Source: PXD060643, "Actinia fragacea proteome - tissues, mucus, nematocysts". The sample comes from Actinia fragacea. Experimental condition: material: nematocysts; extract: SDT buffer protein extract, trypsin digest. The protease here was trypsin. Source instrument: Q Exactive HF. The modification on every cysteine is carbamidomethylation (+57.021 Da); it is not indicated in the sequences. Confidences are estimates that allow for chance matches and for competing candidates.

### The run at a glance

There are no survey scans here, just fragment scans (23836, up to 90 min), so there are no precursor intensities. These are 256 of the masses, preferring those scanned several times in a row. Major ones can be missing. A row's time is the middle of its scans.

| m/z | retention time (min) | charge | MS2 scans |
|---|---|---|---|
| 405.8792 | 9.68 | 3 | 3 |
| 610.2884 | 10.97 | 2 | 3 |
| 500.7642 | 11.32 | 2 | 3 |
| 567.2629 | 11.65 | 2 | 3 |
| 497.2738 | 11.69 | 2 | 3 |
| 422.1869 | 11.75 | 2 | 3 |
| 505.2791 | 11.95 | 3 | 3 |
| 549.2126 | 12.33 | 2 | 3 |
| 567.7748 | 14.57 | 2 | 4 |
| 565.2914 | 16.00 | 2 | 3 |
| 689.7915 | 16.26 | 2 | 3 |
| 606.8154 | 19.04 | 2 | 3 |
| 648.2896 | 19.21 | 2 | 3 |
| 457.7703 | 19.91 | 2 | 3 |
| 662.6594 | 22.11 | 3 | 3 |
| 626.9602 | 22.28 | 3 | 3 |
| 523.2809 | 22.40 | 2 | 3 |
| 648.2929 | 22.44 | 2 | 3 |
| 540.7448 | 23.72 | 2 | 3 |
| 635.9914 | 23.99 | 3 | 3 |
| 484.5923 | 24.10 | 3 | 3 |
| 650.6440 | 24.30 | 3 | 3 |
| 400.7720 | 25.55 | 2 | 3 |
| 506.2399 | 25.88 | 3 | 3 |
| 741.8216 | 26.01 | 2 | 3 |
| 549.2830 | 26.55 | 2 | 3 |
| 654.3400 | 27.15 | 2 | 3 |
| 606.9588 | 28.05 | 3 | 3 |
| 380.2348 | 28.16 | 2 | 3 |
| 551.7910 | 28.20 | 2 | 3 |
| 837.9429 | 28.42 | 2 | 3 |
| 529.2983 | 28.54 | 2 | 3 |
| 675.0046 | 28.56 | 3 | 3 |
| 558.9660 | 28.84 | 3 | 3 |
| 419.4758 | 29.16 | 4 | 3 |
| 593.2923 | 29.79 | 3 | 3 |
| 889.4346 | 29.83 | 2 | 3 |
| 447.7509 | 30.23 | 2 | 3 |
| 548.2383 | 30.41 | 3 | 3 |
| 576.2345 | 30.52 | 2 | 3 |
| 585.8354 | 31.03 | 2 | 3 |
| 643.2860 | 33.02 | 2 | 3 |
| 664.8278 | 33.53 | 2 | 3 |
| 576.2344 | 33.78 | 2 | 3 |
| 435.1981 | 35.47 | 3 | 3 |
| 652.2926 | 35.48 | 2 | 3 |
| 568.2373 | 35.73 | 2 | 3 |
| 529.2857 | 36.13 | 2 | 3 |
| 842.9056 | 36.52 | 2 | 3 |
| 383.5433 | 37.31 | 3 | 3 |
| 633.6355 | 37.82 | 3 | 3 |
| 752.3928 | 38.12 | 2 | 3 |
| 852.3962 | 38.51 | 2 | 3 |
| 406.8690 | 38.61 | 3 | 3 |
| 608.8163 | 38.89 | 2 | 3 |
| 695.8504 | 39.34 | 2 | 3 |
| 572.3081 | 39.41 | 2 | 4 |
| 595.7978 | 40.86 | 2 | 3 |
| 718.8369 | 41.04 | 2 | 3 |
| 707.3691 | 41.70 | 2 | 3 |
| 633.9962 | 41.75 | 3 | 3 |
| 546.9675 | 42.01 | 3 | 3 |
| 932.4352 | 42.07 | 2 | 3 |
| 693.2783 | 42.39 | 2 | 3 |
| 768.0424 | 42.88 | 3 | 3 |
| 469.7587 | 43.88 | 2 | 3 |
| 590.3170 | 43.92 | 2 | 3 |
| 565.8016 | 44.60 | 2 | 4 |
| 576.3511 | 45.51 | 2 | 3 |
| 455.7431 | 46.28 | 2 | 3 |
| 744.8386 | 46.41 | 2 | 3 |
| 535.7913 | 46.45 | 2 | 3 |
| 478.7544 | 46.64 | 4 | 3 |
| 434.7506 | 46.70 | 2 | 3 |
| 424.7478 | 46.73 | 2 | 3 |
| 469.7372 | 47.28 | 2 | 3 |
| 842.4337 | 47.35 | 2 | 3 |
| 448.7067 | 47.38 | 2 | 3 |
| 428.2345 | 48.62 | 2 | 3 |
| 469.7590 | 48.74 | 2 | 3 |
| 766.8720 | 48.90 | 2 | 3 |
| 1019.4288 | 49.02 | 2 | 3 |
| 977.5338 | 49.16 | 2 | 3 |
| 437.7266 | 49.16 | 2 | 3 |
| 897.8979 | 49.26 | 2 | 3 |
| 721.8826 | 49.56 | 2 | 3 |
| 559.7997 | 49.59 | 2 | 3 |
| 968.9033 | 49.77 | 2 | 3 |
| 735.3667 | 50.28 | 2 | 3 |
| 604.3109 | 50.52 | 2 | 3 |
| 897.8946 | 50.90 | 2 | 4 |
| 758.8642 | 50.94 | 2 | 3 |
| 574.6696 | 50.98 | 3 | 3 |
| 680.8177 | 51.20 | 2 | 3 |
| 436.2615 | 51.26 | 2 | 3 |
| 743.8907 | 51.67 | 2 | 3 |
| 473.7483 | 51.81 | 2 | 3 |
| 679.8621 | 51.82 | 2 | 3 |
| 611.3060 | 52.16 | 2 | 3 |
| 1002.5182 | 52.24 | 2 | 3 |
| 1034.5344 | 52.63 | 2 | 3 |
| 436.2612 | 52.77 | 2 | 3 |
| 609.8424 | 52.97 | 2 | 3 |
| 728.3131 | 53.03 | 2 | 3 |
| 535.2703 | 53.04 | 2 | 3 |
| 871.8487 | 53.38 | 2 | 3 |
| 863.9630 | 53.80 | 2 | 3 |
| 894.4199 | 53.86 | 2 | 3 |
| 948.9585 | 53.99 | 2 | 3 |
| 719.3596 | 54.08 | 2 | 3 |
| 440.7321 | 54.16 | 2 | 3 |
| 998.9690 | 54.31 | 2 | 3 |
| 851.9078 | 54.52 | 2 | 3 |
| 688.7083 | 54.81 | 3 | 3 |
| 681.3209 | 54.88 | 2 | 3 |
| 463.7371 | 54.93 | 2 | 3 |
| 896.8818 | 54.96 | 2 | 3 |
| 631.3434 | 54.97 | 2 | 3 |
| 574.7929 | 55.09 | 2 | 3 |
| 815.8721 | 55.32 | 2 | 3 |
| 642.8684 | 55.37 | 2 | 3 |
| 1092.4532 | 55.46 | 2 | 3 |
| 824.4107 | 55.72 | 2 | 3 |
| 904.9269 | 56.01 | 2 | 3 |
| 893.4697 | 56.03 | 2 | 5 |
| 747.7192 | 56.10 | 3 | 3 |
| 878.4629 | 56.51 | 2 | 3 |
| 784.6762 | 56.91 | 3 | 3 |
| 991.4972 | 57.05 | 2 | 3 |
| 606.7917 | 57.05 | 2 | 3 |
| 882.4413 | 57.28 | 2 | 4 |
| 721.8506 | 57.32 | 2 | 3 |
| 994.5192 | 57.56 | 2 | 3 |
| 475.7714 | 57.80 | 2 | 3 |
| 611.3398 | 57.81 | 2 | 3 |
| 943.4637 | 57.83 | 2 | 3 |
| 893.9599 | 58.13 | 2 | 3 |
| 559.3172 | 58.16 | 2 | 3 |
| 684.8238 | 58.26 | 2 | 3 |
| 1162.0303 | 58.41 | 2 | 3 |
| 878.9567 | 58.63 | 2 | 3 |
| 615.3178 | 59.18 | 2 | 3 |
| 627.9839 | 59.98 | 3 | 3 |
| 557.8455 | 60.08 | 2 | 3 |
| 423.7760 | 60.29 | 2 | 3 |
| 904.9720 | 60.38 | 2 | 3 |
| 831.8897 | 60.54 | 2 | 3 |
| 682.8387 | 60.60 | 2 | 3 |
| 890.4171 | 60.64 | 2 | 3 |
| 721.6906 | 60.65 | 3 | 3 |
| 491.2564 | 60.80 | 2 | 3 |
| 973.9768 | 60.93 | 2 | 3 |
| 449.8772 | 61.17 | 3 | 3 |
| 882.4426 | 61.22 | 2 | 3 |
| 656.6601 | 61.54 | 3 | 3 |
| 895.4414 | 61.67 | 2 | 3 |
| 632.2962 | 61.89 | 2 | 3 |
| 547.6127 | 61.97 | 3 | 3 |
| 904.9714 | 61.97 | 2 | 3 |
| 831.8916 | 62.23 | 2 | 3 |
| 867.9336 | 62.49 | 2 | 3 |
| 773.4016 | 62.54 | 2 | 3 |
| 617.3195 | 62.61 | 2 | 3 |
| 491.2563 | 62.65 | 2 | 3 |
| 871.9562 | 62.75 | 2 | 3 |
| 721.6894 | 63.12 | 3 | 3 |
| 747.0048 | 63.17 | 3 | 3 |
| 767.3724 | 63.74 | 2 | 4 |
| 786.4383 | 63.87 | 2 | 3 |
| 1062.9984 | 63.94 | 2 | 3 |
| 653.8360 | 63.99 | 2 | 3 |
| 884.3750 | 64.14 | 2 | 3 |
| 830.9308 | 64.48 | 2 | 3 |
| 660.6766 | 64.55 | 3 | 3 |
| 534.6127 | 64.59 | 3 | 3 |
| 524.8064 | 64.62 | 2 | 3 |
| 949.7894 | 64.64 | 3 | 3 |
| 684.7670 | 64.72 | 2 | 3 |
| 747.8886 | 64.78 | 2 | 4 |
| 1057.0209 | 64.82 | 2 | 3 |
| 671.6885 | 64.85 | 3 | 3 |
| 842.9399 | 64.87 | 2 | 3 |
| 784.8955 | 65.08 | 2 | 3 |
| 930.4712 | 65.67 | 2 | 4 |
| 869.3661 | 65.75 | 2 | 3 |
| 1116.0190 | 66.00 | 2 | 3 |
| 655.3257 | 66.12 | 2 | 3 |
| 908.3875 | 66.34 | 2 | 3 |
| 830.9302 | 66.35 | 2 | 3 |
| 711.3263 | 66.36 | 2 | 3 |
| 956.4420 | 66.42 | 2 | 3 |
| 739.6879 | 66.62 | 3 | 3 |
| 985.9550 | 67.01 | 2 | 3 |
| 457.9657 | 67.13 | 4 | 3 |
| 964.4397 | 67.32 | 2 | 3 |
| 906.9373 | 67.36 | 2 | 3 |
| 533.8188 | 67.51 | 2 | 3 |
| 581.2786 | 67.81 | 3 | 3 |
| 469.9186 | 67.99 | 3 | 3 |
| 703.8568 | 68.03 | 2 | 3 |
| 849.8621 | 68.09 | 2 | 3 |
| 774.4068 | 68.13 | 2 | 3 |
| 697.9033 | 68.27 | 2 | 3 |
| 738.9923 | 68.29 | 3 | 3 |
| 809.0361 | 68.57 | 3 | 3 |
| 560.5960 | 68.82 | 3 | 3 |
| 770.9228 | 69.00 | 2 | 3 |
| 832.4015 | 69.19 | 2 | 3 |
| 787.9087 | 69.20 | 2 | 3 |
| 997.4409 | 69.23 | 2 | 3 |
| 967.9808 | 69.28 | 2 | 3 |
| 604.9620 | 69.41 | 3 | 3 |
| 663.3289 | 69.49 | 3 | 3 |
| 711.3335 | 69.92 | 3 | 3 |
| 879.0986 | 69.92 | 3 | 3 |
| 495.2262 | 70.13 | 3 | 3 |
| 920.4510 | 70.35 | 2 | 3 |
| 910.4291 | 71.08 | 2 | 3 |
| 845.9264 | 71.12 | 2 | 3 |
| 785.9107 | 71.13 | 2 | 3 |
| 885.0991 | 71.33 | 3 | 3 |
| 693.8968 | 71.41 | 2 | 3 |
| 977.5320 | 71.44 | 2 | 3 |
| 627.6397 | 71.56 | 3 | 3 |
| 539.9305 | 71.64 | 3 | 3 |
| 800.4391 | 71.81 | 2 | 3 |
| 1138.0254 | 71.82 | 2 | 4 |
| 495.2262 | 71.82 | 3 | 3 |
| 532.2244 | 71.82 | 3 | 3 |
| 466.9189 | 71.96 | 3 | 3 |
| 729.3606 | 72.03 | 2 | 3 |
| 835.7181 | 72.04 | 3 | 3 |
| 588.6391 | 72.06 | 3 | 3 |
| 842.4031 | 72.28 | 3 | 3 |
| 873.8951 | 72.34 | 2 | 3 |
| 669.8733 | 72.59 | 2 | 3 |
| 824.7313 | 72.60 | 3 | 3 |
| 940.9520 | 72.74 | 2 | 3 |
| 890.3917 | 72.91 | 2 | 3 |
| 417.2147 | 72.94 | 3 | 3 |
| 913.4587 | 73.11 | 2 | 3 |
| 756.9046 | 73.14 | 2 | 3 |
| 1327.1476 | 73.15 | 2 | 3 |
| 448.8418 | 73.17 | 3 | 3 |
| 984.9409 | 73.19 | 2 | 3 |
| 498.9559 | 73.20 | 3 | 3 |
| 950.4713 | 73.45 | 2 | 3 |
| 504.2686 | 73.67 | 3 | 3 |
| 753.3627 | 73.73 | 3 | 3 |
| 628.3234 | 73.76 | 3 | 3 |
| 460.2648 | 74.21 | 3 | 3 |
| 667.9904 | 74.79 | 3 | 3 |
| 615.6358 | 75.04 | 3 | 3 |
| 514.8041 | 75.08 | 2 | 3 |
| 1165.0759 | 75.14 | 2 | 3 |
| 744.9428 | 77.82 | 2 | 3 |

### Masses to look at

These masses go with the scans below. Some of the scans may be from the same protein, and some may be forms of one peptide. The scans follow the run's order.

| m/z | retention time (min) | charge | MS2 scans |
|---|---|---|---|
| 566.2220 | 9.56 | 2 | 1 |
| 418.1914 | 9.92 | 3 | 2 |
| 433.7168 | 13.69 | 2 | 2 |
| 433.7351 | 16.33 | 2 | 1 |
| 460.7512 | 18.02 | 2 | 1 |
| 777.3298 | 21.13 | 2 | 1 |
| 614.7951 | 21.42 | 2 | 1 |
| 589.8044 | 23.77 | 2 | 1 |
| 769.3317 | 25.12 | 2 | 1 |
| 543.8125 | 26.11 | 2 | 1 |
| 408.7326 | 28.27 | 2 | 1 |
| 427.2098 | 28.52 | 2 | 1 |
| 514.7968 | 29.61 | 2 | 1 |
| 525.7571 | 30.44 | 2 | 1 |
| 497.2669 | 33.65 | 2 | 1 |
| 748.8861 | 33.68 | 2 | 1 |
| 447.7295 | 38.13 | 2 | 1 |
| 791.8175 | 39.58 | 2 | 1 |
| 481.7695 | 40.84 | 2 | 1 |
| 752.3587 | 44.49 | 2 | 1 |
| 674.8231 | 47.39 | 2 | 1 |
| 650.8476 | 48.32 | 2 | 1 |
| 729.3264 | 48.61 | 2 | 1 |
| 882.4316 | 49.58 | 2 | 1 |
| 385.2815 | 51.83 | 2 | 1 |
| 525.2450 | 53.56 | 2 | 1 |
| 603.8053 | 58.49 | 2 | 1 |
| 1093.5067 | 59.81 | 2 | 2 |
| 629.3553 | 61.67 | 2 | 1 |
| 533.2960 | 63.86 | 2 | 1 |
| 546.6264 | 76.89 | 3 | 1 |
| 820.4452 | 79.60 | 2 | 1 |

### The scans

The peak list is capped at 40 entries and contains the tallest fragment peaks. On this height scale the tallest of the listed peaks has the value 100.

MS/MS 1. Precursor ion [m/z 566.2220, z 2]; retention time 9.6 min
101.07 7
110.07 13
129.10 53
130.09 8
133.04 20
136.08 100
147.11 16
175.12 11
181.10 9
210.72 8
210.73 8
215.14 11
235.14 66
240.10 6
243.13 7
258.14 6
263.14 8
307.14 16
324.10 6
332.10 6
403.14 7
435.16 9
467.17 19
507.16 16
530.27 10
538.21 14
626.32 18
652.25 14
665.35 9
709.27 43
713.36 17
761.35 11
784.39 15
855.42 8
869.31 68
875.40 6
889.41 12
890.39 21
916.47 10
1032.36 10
Peak identities: y1+ = 147.11, y2+ = 307.14, y3+ = 467.17, y4+ = 538.21, y5+ = 652.25, y6+ = 709.27, y7+ = 869.31, y7++ = 435.16, y8+ = 1032.36, b2+ = 263.14, y1-H2O+ = 129.10, y1-NH3+ = 130.09, a2+ = 235.14, internal YC = 324.10, internal CGN = 332.10, internal CGNA = 403.14, immonium C(cam) = 133.04, immonium Y = 136.08
Interpretation: VYCGNACCK (99%)
From: a variant or close relative of Collagen triple helix repeat-containing protein 1-like isoform X1 (LOC116299075, A0A6P8I4T5, Actinia tenebrosa)

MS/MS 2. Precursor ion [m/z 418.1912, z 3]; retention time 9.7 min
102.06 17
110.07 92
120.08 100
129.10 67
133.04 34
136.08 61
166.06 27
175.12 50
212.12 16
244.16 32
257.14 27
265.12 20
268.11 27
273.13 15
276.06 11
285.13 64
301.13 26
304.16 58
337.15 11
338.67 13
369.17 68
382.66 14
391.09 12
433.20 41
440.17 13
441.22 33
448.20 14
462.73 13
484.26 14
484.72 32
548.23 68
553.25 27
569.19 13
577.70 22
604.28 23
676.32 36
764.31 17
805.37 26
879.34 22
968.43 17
Peak identities: y1+ = 175.12, y2+ = 304.16, y3+ = 433.20, y4+ = 548.23, y5+ = 676.32, y5++ = 338.67, y6+ = 805.37, y7+ = 968.43, y7++ = 484.72, y8++ = 553.25, y8+++ = 369.17, b2+ = 285.13, b3+ = 448.20, a2+ = 257.14, internal HY-CO = 273.13, internal HY = 301.13, immonium E = 102.06, immonium H = 110.07, immonium F = 120.08, immonium Y = 136.08
Interpretation: FHYEKDEER (99%)
From: Uncharacterized protein LOC116290139 (LOC116290139, A0A6P8H980, Actinia tenebrosa)

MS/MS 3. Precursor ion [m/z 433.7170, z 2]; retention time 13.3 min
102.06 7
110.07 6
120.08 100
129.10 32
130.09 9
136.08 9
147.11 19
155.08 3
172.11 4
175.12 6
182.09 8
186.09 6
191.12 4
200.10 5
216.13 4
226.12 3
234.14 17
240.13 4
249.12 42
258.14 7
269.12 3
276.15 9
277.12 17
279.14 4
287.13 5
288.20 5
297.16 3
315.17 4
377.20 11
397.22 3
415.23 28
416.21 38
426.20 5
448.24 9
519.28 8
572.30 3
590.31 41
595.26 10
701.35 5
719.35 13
Peak identities: y1+ = 147.11, y2+ = 276.15, y3+ = 377.20, y4+ = 448.24, y5+ = 519.28, y6+ = 590.31, y7+ = 719.35, b2+ = 277.12, y1-H2O+ = 129.10, y1-NH3+ = 130.09, y2-H2O+ = 258.14, y6-H2O+ = 572.30, y7-H2O+ = 701.35, a2+ = 249.12, internal AAAT = 315.17, immonium E = 102.06, immonium F = 120.08
Interpretation: FEAAATEK (99%)
From: Uncharacterized protein LOC116290139 (LOC116290139, A0A6P8H980, Actinia tenebrosa)

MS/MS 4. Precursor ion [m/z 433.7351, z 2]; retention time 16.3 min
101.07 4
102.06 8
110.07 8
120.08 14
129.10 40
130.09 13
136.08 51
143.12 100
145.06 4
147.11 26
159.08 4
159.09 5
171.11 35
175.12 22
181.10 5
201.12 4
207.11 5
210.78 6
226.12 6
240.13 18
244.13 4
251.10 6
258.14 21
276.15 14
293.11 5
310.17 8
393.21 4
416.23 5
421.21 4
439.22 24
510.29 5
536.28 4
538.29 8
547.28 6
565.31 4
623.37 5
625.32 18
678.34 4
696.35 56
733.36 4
Peak identities: y1+ = 147.11, y2+ = 276.15, y3+ = 439.22, y4+ = 538.29, y5+ = 625.32, y6+ = 696.35, b2+ = 171.11, y1-H2O+ = 129.10, y1-NH3+ = 130.09, y2-H2O+ = 258.14, y3-H2O+ = 421.21, y6-H2O+ = 678.34, a2+ = 143.12, internal AS = 159.08, internal YE = 293.11, immonium E = 102.06, immonium Y = 136.08
Interpretation: AVASVYEK (99%)
From: Glyoxalase 3-like (LOC116288450, A0A6P8HEU5, Actinia tenebrosa)

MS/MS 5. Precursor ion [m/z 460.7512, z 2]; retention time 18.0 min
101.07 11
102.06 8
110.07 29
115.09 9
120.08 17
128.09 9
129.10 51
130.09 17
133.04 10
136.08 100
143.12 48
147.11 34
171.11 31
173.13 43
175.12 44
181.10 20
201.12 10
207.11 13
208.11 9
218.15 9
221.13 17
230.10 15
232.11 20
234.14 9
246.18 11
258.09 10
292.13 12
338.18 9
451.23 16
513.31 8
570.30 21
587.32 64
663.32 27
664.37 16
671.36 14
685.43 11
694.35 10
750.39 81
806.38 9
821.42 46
Peak identities: y1+ = 175.12, y5+ = 587.32, y6+ = 750.39, y7+ = 821.42, b2+ = 171.11, y5-NH3+ = 570.30, a2+ = 143.12, internal YQ = 292.13, immonium Q = 101.07, immonium Y = 136.08
Interpretation: VAYQGNIR (50%); or VAYQGNLR (50%)
These differ only by I and L, which have the same mass.
From: Collagen triple helix repeat-containing protein 1-like isoform X1 (LOC116299075, A0A6P8I4T5, Actinia tenebrosa)

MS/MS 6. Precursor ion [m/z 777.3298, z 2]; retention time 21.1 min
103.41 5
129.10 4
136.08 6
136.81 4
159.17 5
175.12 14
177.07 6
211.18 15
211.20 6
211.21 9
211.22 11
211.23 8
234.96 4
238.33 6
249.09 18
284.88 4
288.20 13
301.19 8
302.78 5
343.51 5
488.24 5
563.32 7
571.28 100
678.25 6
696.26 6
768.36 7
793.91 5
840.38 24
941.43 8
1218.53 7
Peak identities: y1+ = 175.12, y5+ = 571.28, y8+ = 840.38, y9+ = 941.43, y12+ = 1218.53, b2+ = 249.09, b7-H2O+ = 696.26, immonium Y = 136.08
Interpretation: M[Oxidation]TSGGYTPGDPPSDR (90%)
From: Uncharacterized protein LOC116307851 (LOC116307851, A0A6P8J899, Actinia tenebrosa)

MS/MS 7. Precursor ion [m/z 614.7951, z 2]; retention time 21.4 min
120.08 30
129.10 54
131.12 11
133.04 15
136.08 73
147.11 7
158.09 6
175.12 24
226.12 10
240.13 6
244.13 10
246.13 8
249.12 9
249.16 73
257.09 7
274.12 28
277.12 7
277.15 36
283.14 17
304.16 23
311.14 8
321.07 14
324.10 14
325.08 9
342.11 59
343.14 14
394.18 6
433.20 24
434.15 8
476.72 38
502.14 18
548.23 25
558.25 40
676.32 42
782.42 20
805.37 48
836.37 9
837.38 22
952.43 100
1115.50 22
Peak identities: y1+ = 175.12, y2+ = 304.16, y3+ = 433.20, y4+ = 548.23, y5+ = 676.32, y6+ = 805.37, y7+ = 952.43, y7++ = 476.72, y8+ = 1115.50, y8++ = 558.25, b2+ = 277.15, y1-NH3+ = 158.09, y6-H2O++ = 394.18, a2+ = 249.16, internal KD = 244.13, internal FE-CO = 249.12, internal FE = 277.12, internal YF-CO = 283.14, internal YF = 311.14, immonium F = 120.08, immonium Y = 136.08
Interpretation: IYFEKDEER (99%)
From: Uncharacterized protein LOC116290139 (LOC116290139, A0A6P8H980, Actinia tenebrosa)

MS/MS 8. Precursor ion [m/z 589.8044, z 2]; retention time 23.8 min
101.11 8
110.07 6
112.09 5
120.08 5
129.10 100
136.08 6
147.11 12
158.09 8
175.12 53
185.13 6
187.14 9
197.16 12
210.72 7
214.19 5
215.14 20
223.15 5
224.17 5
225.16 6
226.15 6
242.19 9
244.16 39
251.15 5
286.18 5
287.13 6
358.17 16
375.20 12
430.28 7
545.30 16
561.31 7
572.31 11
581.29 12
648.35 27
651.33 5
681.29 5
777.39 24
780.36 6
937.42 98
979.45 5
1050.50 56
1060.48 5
Peak identities: y1+ = 175.12, y4+ = 430.28, y5+ = 561.31, y6+ = 648.35, y7+ = 777.39, y8+ = 937.42, y9+ = 1050.50, b2+ = 242.19, y1-NH3+ = 158.09, b2-H2O+ = 224.17, b2-NH3+ = 225.16, a1+ = 101.11, a2+ = 214.19, p-NH3++ = 581.29, internal AI = 185.13, immonium R-NH3 = 112.09
Interpretation: KLCESMAIAR (99%)
From: Uncharacterized protein LOC116290139 (LOC116290139, A0A6P8H980, Actinia tenebrosa)

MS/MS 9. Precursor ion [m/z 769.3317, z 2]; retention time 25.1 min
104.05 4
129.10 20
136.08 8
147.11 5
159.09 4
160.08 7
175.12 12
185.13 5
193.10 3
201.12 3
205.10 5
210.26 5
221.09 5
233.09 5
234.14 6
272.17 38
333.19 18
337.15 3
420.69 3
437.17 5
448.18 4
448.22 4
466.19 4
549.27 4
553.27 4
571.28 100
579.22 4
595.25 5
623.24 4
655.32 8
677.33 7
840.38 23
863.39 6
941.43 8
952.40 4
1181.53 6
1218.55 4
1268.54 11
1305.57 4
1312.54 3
Relative to scan 6, this peptide measures about 16.00 Da lighter. Recurring here: that scan's y1+, y5+, y8+ and y9+. Shifted by that mass: scan 6's b2+ to 233.09.
Peak identities: y1+ = 175.12, y5+ = 571.28, y8+ = 840.38, y8++ = 420.69, y9+ = 941.43, y13+ = 1305.57, b2+ = 233.09, y5-H2O+ = 553.27, b6-H2O+ = 579.22, a2+ = 205.10, internal GY-CO = 193.10, internal GY = 221.09, immonium M = 104.05, immonium Y = 136.08
Interpretation: MTSGGYTPGDPPSDR (90%)
From: Uncharacterized protein LOC116307851 (LOC116307851, A0A6P8J899, Actinia tenebrosa)

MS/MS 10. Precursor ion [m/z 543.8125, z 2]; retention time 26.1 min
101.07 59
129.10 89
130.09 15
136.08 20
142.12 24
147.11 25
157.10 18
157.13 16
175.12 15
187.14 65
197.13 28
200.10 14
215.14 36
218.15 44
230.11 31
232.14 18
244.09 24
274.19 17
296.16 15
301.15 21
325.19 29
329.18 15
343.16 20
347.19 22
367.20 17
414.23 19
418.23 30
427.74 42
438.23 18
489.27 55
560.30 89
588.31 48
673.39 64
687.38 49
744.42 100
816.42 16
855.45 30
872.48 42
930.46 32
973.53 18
Peak identities: y1+ = 147.11, y2+ = 218.15, y3+ = 347.19, y4+ = 418.23, y5+ = 489.27, y6+ = 560.30, y7+ = 673.39, y8+ = 744.42, y9+ = 872.48, y10+ = 973.53, b2+ = 215.14, b4+ = 414.23, y1-H2O+ = 129.10, y1-NH3+ = 130.09, y3-H2O+ = 329.18, y9-NH3+ = 855.45, y9-H2O++ = 427.74, b2-H2O+ = 197.13, b3-H2O+ = 325.19, a2+ = 187.14, internal QA = 200.10, internal TQ = 230.11, internal TQA = 301.15, internal AAAE = 343.16, immonium Q = 101.07
Interpretation: LTQALAAAEAK (99%)
From: Marginal zone B- and B1-cell-specific protein-like (LOC116292285, A0A6P8HKK5, Actinia tenebrosa)
Probably mixed in: GVNEVNLEGR, charge 2, m/z 543.78; its peaks: b2+ = 157.10, y1+ = 175.12, y2+ = 232.14, y5+ = 588.31, y6+ = 687.38, y7+ = 816.42, y8+ = 930.46

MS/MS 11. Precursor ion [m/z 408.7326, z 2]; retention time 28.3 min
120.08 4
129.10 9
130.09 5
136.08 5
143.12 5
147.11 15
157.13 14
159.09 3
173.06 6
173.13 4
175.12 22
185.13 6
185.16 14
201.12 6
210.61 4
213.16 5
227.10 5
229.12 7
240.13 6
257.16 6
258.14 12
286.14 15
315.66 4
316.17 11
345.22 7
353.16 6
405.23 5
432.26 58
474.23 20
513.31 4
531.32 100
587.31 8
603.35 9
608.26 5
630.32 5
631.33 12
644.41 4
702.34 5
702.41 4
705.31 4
Peak identities: y1+ = 175.12, y3+ = 345.22, y4+ = 432.26, y5+ = 531.32, y6+ = 644.41, b2+ = 173.06, b3+ = 286.14, y2-NH3+ = 257.16, y5-H2O+ = 513.31, a3+ = 258.14, internal IV-CO = 185.16, internal IV = 213.16
Interpretation: DGIVSAVR (99%)
From: Uncharacterized protein LOC116307851 (LOC116307851, A0A6P8J899, Actinia tenebrosa)

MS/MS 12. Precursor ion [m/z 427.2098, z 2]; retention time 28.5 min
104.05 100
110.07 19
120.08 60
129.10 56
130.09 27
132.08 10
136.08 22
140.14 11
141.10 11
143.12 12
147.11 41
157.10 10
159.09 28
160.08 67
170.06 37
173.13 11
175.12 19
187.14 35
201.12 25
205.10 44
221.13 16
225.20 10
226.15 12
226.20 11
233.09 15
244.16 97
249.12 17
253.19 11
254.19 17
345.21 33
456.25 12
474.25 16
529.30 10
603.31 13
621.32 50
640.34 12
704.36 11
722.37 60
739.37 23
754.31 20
Peak identities: y1+ = 147.11, y2+ = 244.16, y3+ = 345.21, y4+ = 474.25, y5+ = 621.32, y6+ = 722.37, b2+ = 233.09, y1-H2O+ = 129.10, y1-NH3+ = 130.09, y2-H2O+ = 226.15, y4-H2O+ = 456.25, y5-H2O+ = 603.31, y6-H2O+ = 704.36, a2+ = 205.10, internal TF-CO = 221.13, internal TF = 249.12, immonium M = 104.05, immonium F = 120.08
Interpretation: MTFETPK (99%)
From: Marginal zone B- and B1-cell-specific protein-like (LOC116292285, A0A6P8HKK5, Actinia tenebrosa)

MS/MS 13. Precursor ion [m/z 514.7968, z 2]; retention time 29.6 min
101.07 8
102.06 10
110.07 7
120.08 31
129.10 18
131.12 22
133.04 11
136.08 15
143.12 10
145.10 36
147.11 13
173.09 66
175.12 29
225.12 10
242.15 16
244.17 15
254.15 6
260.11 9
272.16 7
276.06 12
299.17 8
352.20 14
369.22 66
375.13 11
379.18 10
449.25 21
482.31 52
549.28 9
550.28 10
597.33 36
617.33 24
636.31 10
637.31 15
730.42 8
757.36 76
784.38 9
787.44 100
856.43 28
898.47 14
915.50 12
Peak identities: y1+ = 175.12, y5+ = 617.33, y6+ = 730.42, y7+ = 787.44, y8+ = 915.50, b2+ = 242.15, b3+ = 299.17, y8-NH3+ = 898.47, y8-H2O++ = 449.25, b2-NH3+ = 225.12, immonium Q = 101.07
Interpretation: IQGLSNQLR (99%)
From: Uncharacterized protein LOC116291892 isoform X2 (LOC116291892, A0A6P8HJE1, Actinia tenebrosa)
Probably mixed in: TAVCDIPPR, charge 2, m/z 514.76; its peaks: b2+ = 173.09, y3+ = 369.22, y4+ = 482.31, y5+ = 597.33, y6+ = 757.36, y7+ = 856.43

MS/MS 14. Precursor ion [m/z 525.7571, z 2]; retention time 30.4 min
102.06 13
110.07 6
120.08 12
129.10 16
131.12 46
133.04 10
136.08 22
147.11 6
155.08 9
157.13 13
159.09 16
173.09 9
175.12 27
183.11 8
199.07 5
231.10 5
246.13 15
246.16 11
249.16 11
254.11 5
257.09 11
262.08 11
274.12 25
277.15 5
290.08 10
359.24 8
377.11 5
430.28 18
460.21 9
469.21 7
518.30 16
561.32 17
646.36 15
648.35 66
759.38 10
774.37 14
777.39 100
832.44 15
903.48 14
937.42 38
Relative to scan 8, this peptide measures about 128.09 Da lighter. The peaks in common include scan 8's y1+, y4+, y5+, y6+, y7+ and y8+.
Peak identities: y1+ = 175.12, y2+ = 246.16, y3+ = 359.24, y4+ = 430.28, y5+ = 561.32, y6+ = 648.35, y7+ = 777.39, y8+ = 937.42, y8++ = 469.21, b2+ = 274.12, y7-H2O+ = 759.38, y8-H2O++ = 460.21, a2+ = 246.13, internal CE-CO = 262.08, internal CE = 290.08, internal CES = 377.11, immonium E = 102.06, immonium C(cam) = 133.04
Interpretation: LCESMAIAR (99%)
From: Uncharacterized protein LOC116290139 (LOC116290139, A0A6P8H980, Actinia tenebrosa)

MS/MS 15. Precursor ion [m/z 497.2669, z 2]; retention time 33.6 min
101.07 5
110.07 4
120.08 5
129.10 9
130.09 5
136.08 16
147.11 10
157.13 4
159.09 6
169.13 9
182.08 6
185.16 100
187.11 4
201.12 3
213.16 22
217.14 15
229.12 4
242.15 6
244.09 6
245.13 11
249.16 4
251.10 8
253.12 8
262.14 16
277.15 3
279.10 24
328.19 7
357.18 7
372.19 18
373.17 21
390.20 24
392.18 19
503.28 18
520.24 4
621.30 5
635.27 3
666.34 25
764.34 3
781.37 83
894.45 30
Peak identities: y1+ = 147.11, y2+ = 262.14, y3+ = 390.20, y4+ = 503.28, y5+ = 666.34, y6+ = 781.37, y7+ = 894.45, b2+ = 213.16, b3+ = 328.19, y1-H2O+ = 129.10, y1-NH3+ = 130.09, y3-H2O+ = 372.19, y3-NH3+ = 373.17, y6-NH3+ = 764.34, a2+ = 185.16, internal LD-CO = 201.12, internal LD = 229.12, internal IQ = 242.15, internal QD = 244.09, internal YI-CO = 249.16, internal DY-CO = 251.10, internal YI = 277.15, internal DY = 279.10, internal IQD = 357.18, internal LDY = 392.18, internal DYIQ = 520.24, immonium Q = 101.07, immonium Y = 136.08
Interpretation: VLDYIQDK (99%)
From: Uncharacterized protein LOC116307851 (LOC116307851, A0A6P8J899, Actinia tenebrosa)

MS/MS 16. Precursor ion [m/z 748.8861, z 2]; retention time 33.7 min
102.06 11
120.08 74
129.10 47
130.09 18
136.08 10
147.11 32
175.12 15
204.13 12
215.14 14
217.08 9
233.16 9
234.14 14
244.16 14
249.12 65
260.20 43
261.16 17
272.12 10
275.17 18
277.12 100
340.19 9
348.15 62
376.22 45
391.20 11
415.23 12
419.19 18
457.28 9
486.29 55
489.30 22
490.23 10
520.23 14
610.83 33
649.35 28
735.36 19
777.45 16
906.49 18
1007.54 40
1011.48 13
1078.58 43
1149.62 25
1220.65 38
Against scan 3, the neutral mass is about 630.34 Da heavier. Shared peaks include that scan's b2+ and y1+. Shifted by that mass: that scan's y2+ to 906.49 (y7+ here), y3+ to 1007.54 (y8+ here), y4+ to 1078.58 (y9+ here), y5+ to 1149.62 (y10+ here), y6+ to 1220.65 (y11+ here).
Peak identities: y1+ = 147.11, y2+ = 260.20, y4+ = 486.29, y5+ = 649.35, y6+ = 777.45, y7+ = 906.49, y8+ = 1007.54, y9+ = 1078.58, y10+ = 1149.62, y11+ = 1220.65, y11++ = 610.83, b2+ = 277.12, b3+ = 348.15, b4+ = 419.19, b5+ = 490.23, b9+ = 1011.48, y1-H2O+ = 129.10, y1-NH3+ = 130.09, a2+ = 249.12, a4+ = 391.20, internal EAA = 272.12, internal PEL = 340.19, immonium E = 102.06, immonium F = 120.08, immonium Y = 136.08
Interpretation: FEAAATEKYPELK (99%)
From: Uncharacterized protein LOC116290139 (LOC116290139, A0A6P8H980, Actinia tenebrosa)

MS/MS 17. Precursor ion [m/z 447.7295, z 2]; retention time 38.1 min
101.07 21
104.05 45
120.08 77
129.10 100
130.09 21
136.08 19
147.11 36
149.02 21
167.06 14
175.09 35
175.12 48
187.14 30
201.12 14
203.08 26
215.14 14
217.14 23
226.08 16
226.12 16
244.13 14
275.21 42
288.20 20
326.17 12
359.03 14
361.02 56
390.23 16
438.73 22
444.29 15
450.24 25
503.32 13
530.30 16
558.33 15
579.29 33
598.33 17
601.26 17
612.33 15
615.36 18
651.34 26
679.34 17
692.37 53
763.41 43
Peak identities: y1+ = 175.12, y3+ = 450.24, y4+ = 579.29, y5+ = 692.37, y6+ = 763.41, b2+ = 203.08, a2+ = 175.09, immonium Q = 101.07, immonium M = 104.05, immonium F = 120.08
Interpretation: MALEFQR (99%)
From: protein-tyrosine-phosphatase (LOC116287967, A0A6P8H512, Actinia tenebrosa)

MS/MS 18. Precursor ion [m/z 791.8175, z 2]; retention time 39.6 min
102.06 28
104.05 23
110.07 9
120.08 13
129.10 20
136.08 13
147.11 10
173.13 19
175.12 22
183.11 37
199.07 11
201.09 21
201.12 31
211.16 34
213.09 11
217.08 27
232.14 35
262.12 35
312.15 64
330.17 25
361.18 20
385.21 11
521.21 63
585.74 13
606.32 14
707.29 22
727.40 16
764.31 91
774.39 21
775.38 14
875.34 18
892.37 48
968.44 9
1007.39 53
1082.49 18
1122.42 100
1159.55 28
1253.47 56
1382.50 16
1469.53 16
Peak identities: y1+ = 175.12, y2+ = 232.14, y3+ = 361.18, y4+ = 521.21, y5+ = 707.29, y6+ = 764.31, y7+ = 892.37, y8+ = 1007.39, y9+ = 1122.42, y10+ = 1253.47, y11+ = 1382.50, y12+ = 1469.53, b2+ = 201.12, b3+ = 330.17, y7-NH3+ = 875.34, b2-H2O+ = 183.11, b3-H2O+ = 312.15, a2+ = 173.13, internal SE-H2O = 199.07, internal SE = 217.08, immonium E = 102.06, immonium M = 104.05
Interpretation: LSEMDDQGWCEGR (99%)
From: Protein kinase C and casein kinase substrate in neurons protein 2-like (LOC116306920, A0A6P8J4J8, Actinia tenebrosa)

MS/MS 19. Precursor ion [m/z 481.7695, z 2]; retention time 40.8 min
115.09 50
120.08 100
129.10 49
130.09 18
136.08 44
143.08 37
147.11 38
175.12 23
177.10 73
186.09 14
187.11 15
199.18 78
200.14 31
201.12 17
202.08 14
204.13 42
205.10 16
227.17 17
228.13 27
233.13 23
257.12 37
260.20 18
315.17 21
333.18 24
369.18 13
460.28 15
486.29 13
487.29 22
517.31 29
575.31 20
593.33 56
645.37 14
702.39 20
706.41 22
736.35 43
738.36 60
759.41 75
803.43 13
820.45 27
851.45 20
Peak identities: y1+ = 147.11, y2+ = 204.13, y3+ = 333.18, y5+ = 593.33, y6+ = 706.41, y7+ = 820.45, b2+ = 143.08, b3+ = 257.12, b7+ = 759.41, y1-H2O+ = 129.10, y1-NH3+ = 130.09, y2-NH3+ = 187.11, y3-H2O+ = 315.17, y7-NH3+ = 803.43, a2+ = 115.09, internal AN = 186.09, internal LL-CO = 199.18, internal NL-CO = 200.14, internal LL = 227.17, internal NL = 228.13, immonium F = 120.08
Interpretation: AANLLFEGK (99%)
From: Apoptosis-inducing factor 3-like isoform X1 (LOC116307225, A0A6P8J092, Actinia tenebrosa)

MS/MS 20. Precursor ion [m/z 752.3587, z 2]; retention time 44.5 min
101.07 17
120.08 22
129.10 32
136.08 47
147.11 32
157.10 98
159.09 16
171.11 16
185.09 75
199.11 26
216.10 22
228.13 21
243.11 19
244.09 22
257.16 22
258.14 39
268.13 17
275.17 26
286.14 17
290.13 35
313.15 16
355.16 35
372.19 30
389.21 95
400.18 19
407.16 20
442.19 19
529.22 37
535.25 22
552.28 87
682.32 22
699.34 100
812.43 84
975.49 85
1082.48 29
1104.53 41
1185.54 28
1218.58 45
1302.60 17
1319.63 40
Peak identities: y1+ = 147.11, y2+ = 275.17, y3+ = 389.21, y4+ = 552.28, y5+ = 699.34, y6+ = 812.43, y7+ = 975.49, y8+ = 1104.53, y9+ = 1218.58, y10+ = 1319.63, b2+ = 185.09, b3+ = 286.14, b4+ = 400.18, b5+ = 529.22, y1-H2O+ = 129.10, y2-H2O+ = 257.16, y3-NH3+ = 372.19, y4-NH3+ = 535.25, y5-NH3+ = 682.32, y10-NH3+ = 1302.60, b3-H2O+ = 268.13, a2+ = 157.10, a3+ = 258.14, internal PT-CO = 171.11, internal PT = 199.11, internal TN = 216.10, internal NQ = 243.11, internal NE = 244.09, internal PTN = 313.15, internal NEY = 407.16, internal PTNE = 442.19, immonium Q = 101.07, immonium F = 120.08, immonium Y = 136.08
Interpretation: SPTNEYLFYNQK (99%)
From: Uncharacterized protein LOC116307851 (LOC116307851, A0A6P8J899, Actinia tenebrosa)

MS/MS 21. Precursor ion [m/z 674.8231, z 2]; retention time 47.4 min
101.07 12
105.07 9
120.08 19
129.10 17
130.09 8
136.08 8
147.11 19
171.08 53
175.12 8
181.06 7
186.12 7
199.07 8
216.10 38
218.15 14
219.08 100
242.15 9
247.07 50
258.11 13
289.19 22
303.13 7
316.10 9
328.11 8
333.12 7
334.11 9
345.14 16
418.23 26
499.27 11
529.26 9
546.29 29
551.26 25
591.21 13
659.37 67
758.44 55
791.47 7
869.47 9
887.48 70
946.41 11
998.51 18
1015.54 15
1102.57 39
Peak identities: y1+ = 147.11, y2+ = 218.15, y3+ = 289.19, y4+ = 418.23, y5+ = 546.29, y6+ = 659.37, y7+ = 758.44, y8+ = 887.48, y9+ = 1015.54, y10+ = 1102.57, b2+ = 247.07, b3+ = 334.11, b5+ = 591.21, y1-H2O+ = 129.10, y1-NH3+ = 130.09, y5-NH3+ = 529.26, y8-H2O+ = 869.47, y9-NH3+ = 998.51, y9-H2O++ = 499.27, b3-H2O+ = 316.10, a2+ = 219.08, internal SQ = 216.10, internal LQ = 242.15, internal QE = 258.11, internal SQE = 345.14, immonium Q = 101.07
Interpretation: DMSQEVLQEAAK (99%)
From: Uncharacterized protein LOC116307851 (LOC116307851, A0A6P8J899, Actinia tenebrosa)

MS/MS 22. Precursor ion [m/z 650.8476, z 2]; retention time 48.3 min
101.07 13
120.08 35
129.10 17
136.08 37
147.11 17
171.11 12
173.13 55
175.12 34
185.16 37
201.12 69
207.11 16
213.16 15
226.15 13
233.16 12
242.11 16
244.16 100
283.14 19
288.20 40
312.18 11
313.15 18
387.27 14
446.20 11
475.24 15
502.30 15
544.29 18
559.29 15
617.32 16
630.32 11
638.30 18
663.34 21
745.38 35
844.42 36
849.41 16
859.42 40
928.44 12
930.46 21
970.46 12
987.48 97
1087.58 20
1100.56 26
Peak identities: y1+ = 175.12, y3+ = 387.27, y4+ = 502.30, y5+ = 617.32, y7+ = 745.38, y8+ = 859.42, y9+ = 930.46, y10+ = 987.48, y11+ = 1100.56, b2+ = 201.12, y10-NH3+ = 970.46, a2+ = 173.13, internal LG = 171.11, internal IV-CO = 185.16, internal IV = 213.16
Interpretation: SLLGANGADDIVR (99%)
From: Rap1 GTPase-GDP dissociation stimulator 1-like isoform X2 (LOC116288099, A0A6P8H5F7, Actinia tenebrosa)

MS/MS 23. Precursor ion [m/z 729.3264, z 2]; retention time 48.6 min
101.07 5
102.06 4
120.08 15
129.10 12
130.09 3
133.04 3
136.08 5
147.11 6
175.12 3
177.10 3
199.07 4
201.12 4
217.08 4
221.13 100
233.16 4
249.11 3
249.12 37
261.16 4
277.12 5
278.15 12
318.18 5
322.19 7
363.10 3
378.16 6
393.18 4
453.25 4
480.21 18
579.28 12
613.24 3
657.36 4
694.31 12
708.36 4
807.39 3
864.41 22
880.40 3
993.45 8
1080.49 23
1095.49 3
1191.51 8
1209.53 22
Peak identities: y1+ = 147.11, y2+ = 278.15, y3+ = 393.18, y4+ = 480.21, y5+ = 579.28, y6+ = 694.31, y7+ = 807.39, y8+ = 864.41, y9+ = 993.45, y10+ = 1080.49, y11+ = 1209.53, b2+ = 249.12, b3+ = 378.16, y1-H2O+ = 129.10, y1-NH3+ = 130.09, y11-H2O+ = 1191.51, a2+ = 221.13, internal ES-H2O = 199.07, internal ES = 217.08, internal FE = 277.12, immonium E = 102.06, immonium F = 120.08
Interpretation: TFESEGLDVSDMK (99%)
From: Uncharacterized protein LOC116293368 (LOC116293368, A0A6P8HNP7, Actinia tenebrosa)

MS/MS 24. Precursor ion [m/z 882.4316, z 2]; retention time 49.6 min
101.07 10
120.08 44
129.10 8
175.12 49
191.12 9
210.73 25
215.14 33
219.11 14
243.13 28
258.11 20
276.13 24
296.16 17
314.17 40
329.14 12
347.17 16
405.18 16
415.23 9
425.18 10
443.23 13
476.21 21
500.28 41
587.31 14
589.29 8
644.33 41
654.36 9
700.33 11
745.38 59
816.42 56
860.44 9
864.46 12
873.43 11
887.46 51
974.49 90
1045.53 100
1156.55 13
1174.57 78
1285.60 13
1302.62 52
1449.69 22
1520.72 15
Peak identities: y1+ = 175.12, y4+ = 500.28, y5+ = 587.31, y6+ = 644.33, y7+ = 745.38, y8+ = 816.42, y9+ = 887.46, y10+ = 974.49, y11+ = 1045.53, y12+ = 1174.57, y13+ = 1302.62, y14+ = 1449.69, y15+ = 1520.72, b2+ = 243.13, b3+ = 314.17, b5+ = 589.29, y12-H2O+ = 1156.55, y13-NH3+ = 1285.60, b3-H2O+ = 296.16, b4-H2O+ = 443.23, b6-H2O+ = 700.33, a2+ = 215.14, internal AF-CO = 191.12, internal AF = 219.11, internal QE = 258.11, internal FQ = 276.13, internal QEA = 329.14, internal AFQ = 347.17, internal FQE = 405.18, internal AFQE = 476.21, immonium Q = 101.07, immonium F = 120.08
Interpretation: EIAFQEASAATGSPIDR picked at isotope +1 (90%)
From: Uncharacterized protein LOC116293369 (LOC116293369, A0A6P8HJT9, Actinia tenebrosa)

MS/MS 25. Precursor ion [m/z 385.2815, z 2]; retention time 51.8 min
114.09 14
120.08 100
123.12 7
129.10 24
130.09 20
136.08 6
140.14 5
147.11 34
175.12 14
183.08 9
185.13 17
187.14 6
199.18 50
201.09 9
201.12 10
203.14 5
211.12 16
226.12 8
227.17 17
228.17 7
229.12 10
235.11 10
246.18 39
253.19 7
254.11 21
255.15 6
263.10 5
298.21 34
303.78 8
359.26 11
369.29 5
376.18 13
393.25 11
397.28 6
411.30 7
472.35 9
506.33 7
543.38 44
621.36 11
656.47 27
Peak identities: y1+ = 147.11, y2+ = 246.18, y3+ = 359.26, y4+ = 472.35, y5+ = 543.38, y6+ = 656.47, b2+ = 227.17, b3+ = 298.21, b4+ = 411.30, y1-H2O+ = 129.10, y1-NH3+ = 130.09, y2-H2O+ = 228.17, a2+ = 199.18, internal LA = 185.13, internal ALIV = 397.28
Interpretation: LLALIVK (95%)
From: Rap1 GTPase-GDP dissociation stimulator 1-like isoform X2 (LOC116288099, A0A6P8H5F7, Actinia tenebrosa)

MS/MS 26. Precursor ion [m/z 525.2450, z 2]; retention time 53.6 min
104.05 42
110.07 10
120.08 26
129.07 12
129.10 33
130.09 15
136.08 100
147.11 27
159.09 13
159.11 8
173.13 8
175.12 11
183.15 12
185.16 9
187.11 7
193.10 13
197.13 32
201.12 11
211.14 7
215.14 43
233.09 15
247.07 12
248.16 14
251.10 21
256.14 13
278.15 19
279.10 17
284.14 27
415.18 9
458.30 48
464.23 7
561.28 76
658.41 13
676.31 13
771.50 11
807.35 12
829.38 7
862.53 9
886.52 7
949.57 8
Peak identities: y1+ = 147.11, y2+ = 278.15, y3+ = 464.23, y4+ = 561.28, y5+ = 676.31, y6+ = 807.35, y1-H2O+ = 129.10, y1-NH3+ = 130.09, a2+ = 215.14, internal PWM = 415.18, immonium M = 104.05, immonium W = 159.09
Interpretation: EIMDPWMK (99%)
From: glutamyl aminopeptidase (LOC116299877, A0A6P8I8R5, Actinia tenebrosa)

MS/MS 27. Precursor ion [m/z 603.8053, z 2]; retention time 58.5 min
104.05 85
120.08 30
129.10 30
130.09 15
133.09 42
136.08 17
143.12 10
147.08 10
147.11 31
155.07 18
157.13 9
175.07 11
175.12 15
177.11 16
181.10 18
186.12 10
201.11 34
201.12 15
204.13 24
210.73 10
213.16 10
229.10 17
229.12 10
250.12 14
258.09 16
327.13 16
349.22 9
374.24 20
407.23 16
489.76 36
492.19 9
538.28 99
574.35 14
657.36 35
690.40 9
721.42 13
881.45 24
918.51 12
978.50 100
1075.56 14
Peak identities: y1+ = 147.11, y2+ = 204.13, y4+ = 374.24, y6+ = 574.35, y7+ = 721.42, y8+ = 881.45, y9+ = 978.50, y9++ = 489.76, y10+ = 1075.56, y10++ = 538.28, b2+ = 229.10, y1-H2O+ = 129.10, y1-NH3+ = 130.09, y2-H2O+ = 186.12, a2+ = 201.11, internal SL = 201.12, internal PC = 258.09, internal PCFS = 492.19, immonium M = 104.05, immonium F = 120.08
Interpretation: MPPCFSLGLGK (99%)
From: Uncharacterized protein LOC116307851 (LOC116307851, A0A6P8J899, Actinia tenebrosa)

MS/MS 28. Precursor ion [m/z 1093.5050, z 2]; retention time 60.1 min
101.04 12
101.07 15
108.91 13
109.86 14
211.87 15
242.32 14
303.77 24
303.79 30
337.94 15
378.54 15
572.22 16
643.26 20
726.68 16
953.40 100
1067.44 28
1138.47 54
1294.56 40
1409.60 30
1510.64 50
Peak identities: y8+ = 953.40, y9+ = 1067.44, y10+ = 1138.47, y12+ = 1294.56, y13+ = 1409.60, y14+ = 1510.64, immonium Q = 101.07
Interpretation: ILQSSFTDGVANPCDAESFK (90%)
From: Uncharacterized protein LOC116307851 (LOC116307851, A0A6P8J899, Actinia tenebrosa)

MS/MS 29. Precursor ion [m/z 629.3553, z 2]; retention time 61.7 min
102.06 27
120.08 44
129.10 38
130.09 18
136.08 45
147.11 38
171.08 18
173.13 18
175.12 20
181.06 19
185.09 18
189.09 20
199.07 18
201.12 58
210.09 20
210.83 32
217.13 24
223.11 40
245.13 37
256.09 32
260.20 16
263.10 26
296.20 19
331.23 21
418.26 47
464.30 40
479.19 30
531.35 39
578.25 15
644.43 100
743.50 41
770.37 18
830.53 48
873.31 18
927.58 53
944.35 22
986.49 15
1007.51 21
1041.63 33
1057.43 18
Peak identities: y1+ = 147.11, y2+ = 260.20, y3+ = 331.23, y4+ = 418.26, y5+ = 531.35, y6+ = 644.43, y7+ = 743.50, y8+ = 830.53, y9+ = 927.58, y9++ = 464.30, y11+ = 1041.63, y1-H2O+ = 129.10, y1-NH3+ = 130.09, b2-H2O+ = 199.07, b3-H2O+ = 256.09, a1+ = 102.06, a2+ = 189.09, internal LS-CO = 173.13, internal PS = 185.09, internal LS = 201.12
Interpretation: ESGGPSVLLSALK (99%)
From: Rap1 GTPase-GDP dissociation stimulator 1-like isoform X2 (LOC116288099, A0A6P8H5F7, Actinia tenebrosa)

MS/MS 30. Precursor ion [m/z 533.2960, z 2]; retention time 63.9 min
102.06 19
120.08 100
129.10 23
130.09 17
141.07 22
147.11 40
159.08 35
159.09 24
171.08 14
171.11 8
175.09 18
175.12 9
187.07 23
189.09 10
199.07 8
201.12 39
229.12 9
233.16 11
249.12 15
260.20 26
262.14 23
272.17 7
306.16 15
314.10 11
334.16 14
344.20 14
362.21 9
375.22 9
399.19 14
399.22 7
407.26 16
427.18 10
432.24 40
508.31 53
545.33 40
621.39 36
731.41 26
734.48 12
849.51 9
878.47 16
Peak identities: y1+ = 147.11, y2+ = 260.20, y3+ = 407.26, y4+ = 508.31, y5+ = 621.39, y6+ = 734.48, y7+ = 849.51, y1-H2O+ = 129.10, y1-NH3+ = 130.09, b2-H2O+ = 199.07, b3-H2O+ = 314.10, b4-H2O+ = 427.18, a1+ = 102.06, a2+ = 189.09, internal DL-CO = 201.12, internal DL = 229.12, internal TF = 249.12, internal ITF-H2O = 344.20, internal ITF = 362.21, immonium F = 120.08
Interpretation: ESDLITFLK (99%)
From: Uncharacterized protein LOC116307851 (LOC116307851, A0A6P8J899, Actinia tenebrosa)
Probably mixed in: GEFWLGLDK, charge 2, m/z 532.77; its peaks: b2+ = 187.07, y2+ = 262.14, y3+ = 375.22, y4+ = 432.24, y5+ = 545.33, y6+ = 731.41, y7+ = 878.47

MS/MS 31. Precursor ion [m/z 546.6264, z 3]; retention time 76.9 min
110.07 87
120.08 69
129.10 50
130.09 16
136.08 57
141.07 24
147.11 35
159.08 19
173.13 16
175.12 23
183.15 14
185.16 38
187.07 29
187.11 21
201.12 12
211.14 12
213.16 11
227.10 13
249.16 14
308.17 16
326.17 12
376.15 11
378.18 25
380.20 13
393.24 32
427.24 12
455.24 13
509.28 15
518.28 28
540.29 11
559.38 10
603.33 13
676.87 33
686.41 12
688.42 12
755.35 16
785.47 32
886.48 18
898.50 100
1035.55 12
Peak identities: y1+ = 175.12, y6+ = 686.41, y8+ = 898.50, y9+ = 1035.55, y9++ = 518.28, y11++ = 603.33, y12++ = 676.87, b2+ = 187.07, y9-H2O++ = 509.28, a2+ = 159.08, internal IV-CO = 185.16, internal IV = 213.16, internal GIH = 308.17, internal FGIH = 455.24, immonium H = 110.07, immonium F = 120.08
Interpretation: ADVFGIHPDELIVGR (99%)
From: Uncharacterized protein LOC116307851 (LOC116307851, A0A6P8J899, Actinia tenebrosa)
Probably mixed in: KNHPYDVPEVISLK, charge 3, m/z 546.97; its peaks: y1+ = 147.11, b3+ = 380.20, y5+ = 559.38, y6+ = 688.42, b6+ = 755.35, y7+ = 785.47

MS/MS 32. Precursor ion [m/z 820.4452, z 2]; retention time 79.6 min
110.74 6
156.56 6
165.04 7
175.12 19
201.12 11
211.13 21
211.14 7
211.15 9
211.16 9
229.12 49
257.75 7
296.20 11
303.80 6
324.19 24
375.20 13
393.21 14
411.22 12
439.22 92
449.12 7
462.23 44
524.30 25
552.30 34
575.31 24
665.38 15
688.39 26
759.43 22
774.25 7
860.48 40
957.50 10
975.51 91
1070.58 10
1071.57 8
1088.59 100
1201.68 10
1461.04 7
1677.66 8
Peak identities: y1+ = 175.12, y3+ = 375.20, y4+ = 462.23, y5+ = 575.31, y6+ = 688.39, y7+ = 759.43, y8+ = 860.48, y9+ = 975.51, y10+ = 1088.59, y11+ = 1201.68, b3+ = 324.19, b4+ = 439.22, b5+ = 552.30, b6+ = 665.38, y9-H2O+ = 957.50, y10-H2O+ = 1070.58, y10-NH3+ = 1071.57, a3+ = 296.20, a4+ = 411.22, a5+ = 524.30, internal LS = 201.12, internal LD = 229.12
Interpretation: [Gln->pyro-Glu]-QVLDILDTALLSAER (99%)
From: Uncharacterized protein LOC116293368 (LOC116293368, A0A6P8HNP7, Actinia tenebrosa)

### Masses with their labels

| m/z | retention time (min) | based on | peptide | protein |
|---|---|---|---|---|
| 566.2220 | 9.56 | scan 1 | VYCGNACCK | a variant or close relative of Collagen triple helix repeat-containing protein 1-like isoform X1 (A0A6P8I4T5) |
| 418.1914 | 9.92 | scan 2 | FHYEKDEER | Uncharacterized protein LOC116290139 (A0A6P8H980) |
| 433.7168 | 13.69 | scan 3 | FEAAATEK | Uncharacterized protein LOC116290139 (A0A6P8H980) |
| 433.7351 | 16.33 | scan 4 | AVASVYEK | Glyoxalase 3-like (A0A6P8HEU5) |
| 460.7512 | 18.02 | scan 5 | VAYQGNIR (I or L uncertain) | Collagen triple helix repeat-containing protein 1-like isoform X1 (A0A6P8I4T5) |
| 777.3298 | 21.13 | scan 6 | M[Oxidation]TSGGYTPGDPPSDR | Uncharacterized protein LOC116307851 (A0A6P8J899) |
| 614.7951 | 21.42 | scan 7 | IYFEKDEER | Uncharacterized protein LOC116290139 (A0A6P8H980) |
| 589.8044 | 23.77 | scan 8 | KLCESMAIAR | Uncharacterized protein LOC116290139 (A0A6P8H980) |
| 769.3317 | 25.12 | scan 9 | MTSGGYTPGDPPSDR | Uncharacterized protein LOC116307851 (A0A6P8J899) |
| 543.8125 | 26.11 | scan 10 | LTQALAAAEAK | Marginal zone B- and B1-cell-specific protein-like (A0A6P8HKK5) |
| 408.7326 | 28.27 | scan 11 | DGIVSAVR | Uncharacterized protein LOC116307851 (A0A6P8J899) |
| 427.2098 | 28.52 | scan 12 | MTFETPK | Marginal zone B- and B1-cell-specific protein-like (A0A6P8HKK5) |
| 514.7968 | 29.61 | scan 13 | IQGLSNQLR | Uncharacterized protein LOC116291892 isoform X2 (A0A6P8HJE1) |
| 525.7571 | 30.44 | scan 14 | LCESMAIAR | Uncharacterized protein LOC116290139 (A0A6P8H980) |
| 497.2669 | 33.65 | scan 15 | VLDYIQDK | Uncharacterized protein LOC116307851 (A0A6P8J899) |
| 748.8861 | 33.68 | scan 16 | FEAAATEKYPELK | Uncharacterized protein LOC116290139 (A0A6P8H980) |
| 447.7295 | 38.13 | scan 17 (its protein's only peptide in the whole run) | MALEFQR | protein-tyrosine-phosphatase (A0A6P8H512) (rests on one peptide) |
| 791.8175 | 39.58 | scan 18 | LSEMDDQGWCEGR | Protein kinase C and casein kinase substrate in neurons protein 2-like (A0A6P8J4J8) |
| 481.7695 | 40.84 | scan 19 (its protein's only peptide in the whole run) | AANLLFEGK | Apoptosis-inducing factor 3-like isoform X1 (A0A6P8J092) (rests on one peptide) |
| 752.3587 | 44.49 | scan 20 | SPTNEYLFYNQK | Uncharacterized protein LOC116307851 (A0A6P8J899) |
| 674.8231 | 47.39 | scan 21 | DMSQEVLQEAAK | Uncharacterized protein LOC116307851 (A0A6P8J899) |
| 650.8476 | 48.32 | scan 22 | SLLGANGADDIVR | Rap1 GTPase-GDP dissociation stimulator 1-like isoform X2 (A0A6P8H5F7) |
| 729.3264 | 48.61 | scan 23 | TFESEGLDVSDMK | Uncharacterized protein LOC116293368 (A0A6P8HNP7) |
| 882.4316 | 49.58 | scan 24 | EIAFQEASAATGSPIDR picked at isotope +1 | Uncharacterized protein LOC116293369 (A0A6P8HJT9) |
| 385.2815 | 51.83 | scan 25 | LLALIVK | Rap1 GTPase-GDP dissociation stimulator 1-like isoform X2 (A0A6P8H5F7) |
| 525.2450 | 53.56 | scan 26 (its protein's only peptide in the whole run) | EIMDPWMK | glutamyl aminopeptidase (A0A6P8I8R5) (rests on one peptide) |
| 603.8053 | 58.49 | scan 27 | MPPCFSLGLGK | Uncharacterized protein LOC116307851 (A0A6P8J899) |
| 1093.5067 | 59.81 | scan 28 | ILQSSFTDGVANPCDAESFK | Uncharacterized protein LOC116307851 (A0A6P8J899) |
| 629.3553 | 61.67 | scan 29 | ESGGPSVLLSALK | Rap1 GTPase-GDP dissociation stimulator 1-like isoform X2 (A0A6P8H5F7) |
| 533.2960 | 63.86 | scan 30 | ESDLITFLK | Uncharacterized protein LOC116307851 (A0A6P8J899) |
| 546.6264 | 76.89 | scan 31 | ADVFGIHPDELIVGR | Uncharacterized protein LOC116307851 (A0A6P8J899) |
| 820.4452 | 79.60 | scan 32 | [Gln->pyro-Glu]-QVLDILDTALLSAER | Uncharacterized protein LOC116293368 (A0A6P8HNP7) |

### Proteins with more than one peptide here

- Scans 1 and 5: 2 peptides of Collagen triple helix repeat-containing protein 1-like isoform X1 (LOC116299075, A0A6P8I4T5, Actinia tenebrosa) or of its close relatives.
- Scans 2, 3, 7, 8, 14 and 16: 6 peptides of Uncharacterized protein LOC116290139 (LOC116290139, A0A6P8H980, Actinia tenebrosa). These scans cover residues 107-115, 288-297, 333-341 and 394-406 of its 430 residues.
- Scans 6, 9, 11, 15, 20, 21, 27, 28, 30 and 31: 9 peptides of Uncharacterized protein LOC116307851 (LOC116307851, A0A6P8J899, Actinia tenebrosa). These scans cover residues 41-48, 129-136, 156-175, 354-365, 371-385, 465-490, 750-761 and 1150-1158 of its 1224 residues.
- Scans 10 and 12: 2 peptides of Marginal zone B- and B1-cell-specific protein-like (LOC116292285, A0A6P8HKK5, Actinia tenebrosa). These scans cover residues 25-31 and 60-70 of its 199 residues.
- Scans 22, 25 and 29: 3 peptides of Rap1 GTPase-GDP dissociation stimulator 1-like isoform X2 (LOC116288099, A0A6P8H5F7, Actinia tenebrosa). These scans cover residues 127-139, 224-236 and 476-482 of its 618 residues.
- Scans 23 and 32: 2 peptides of Uncharacterized protein LOC116293368 (LOC116293368, A0A6P8HNP7, Actinia tenebrosa). These scans cover residues 116-128 and 334-348 of its 443 residues.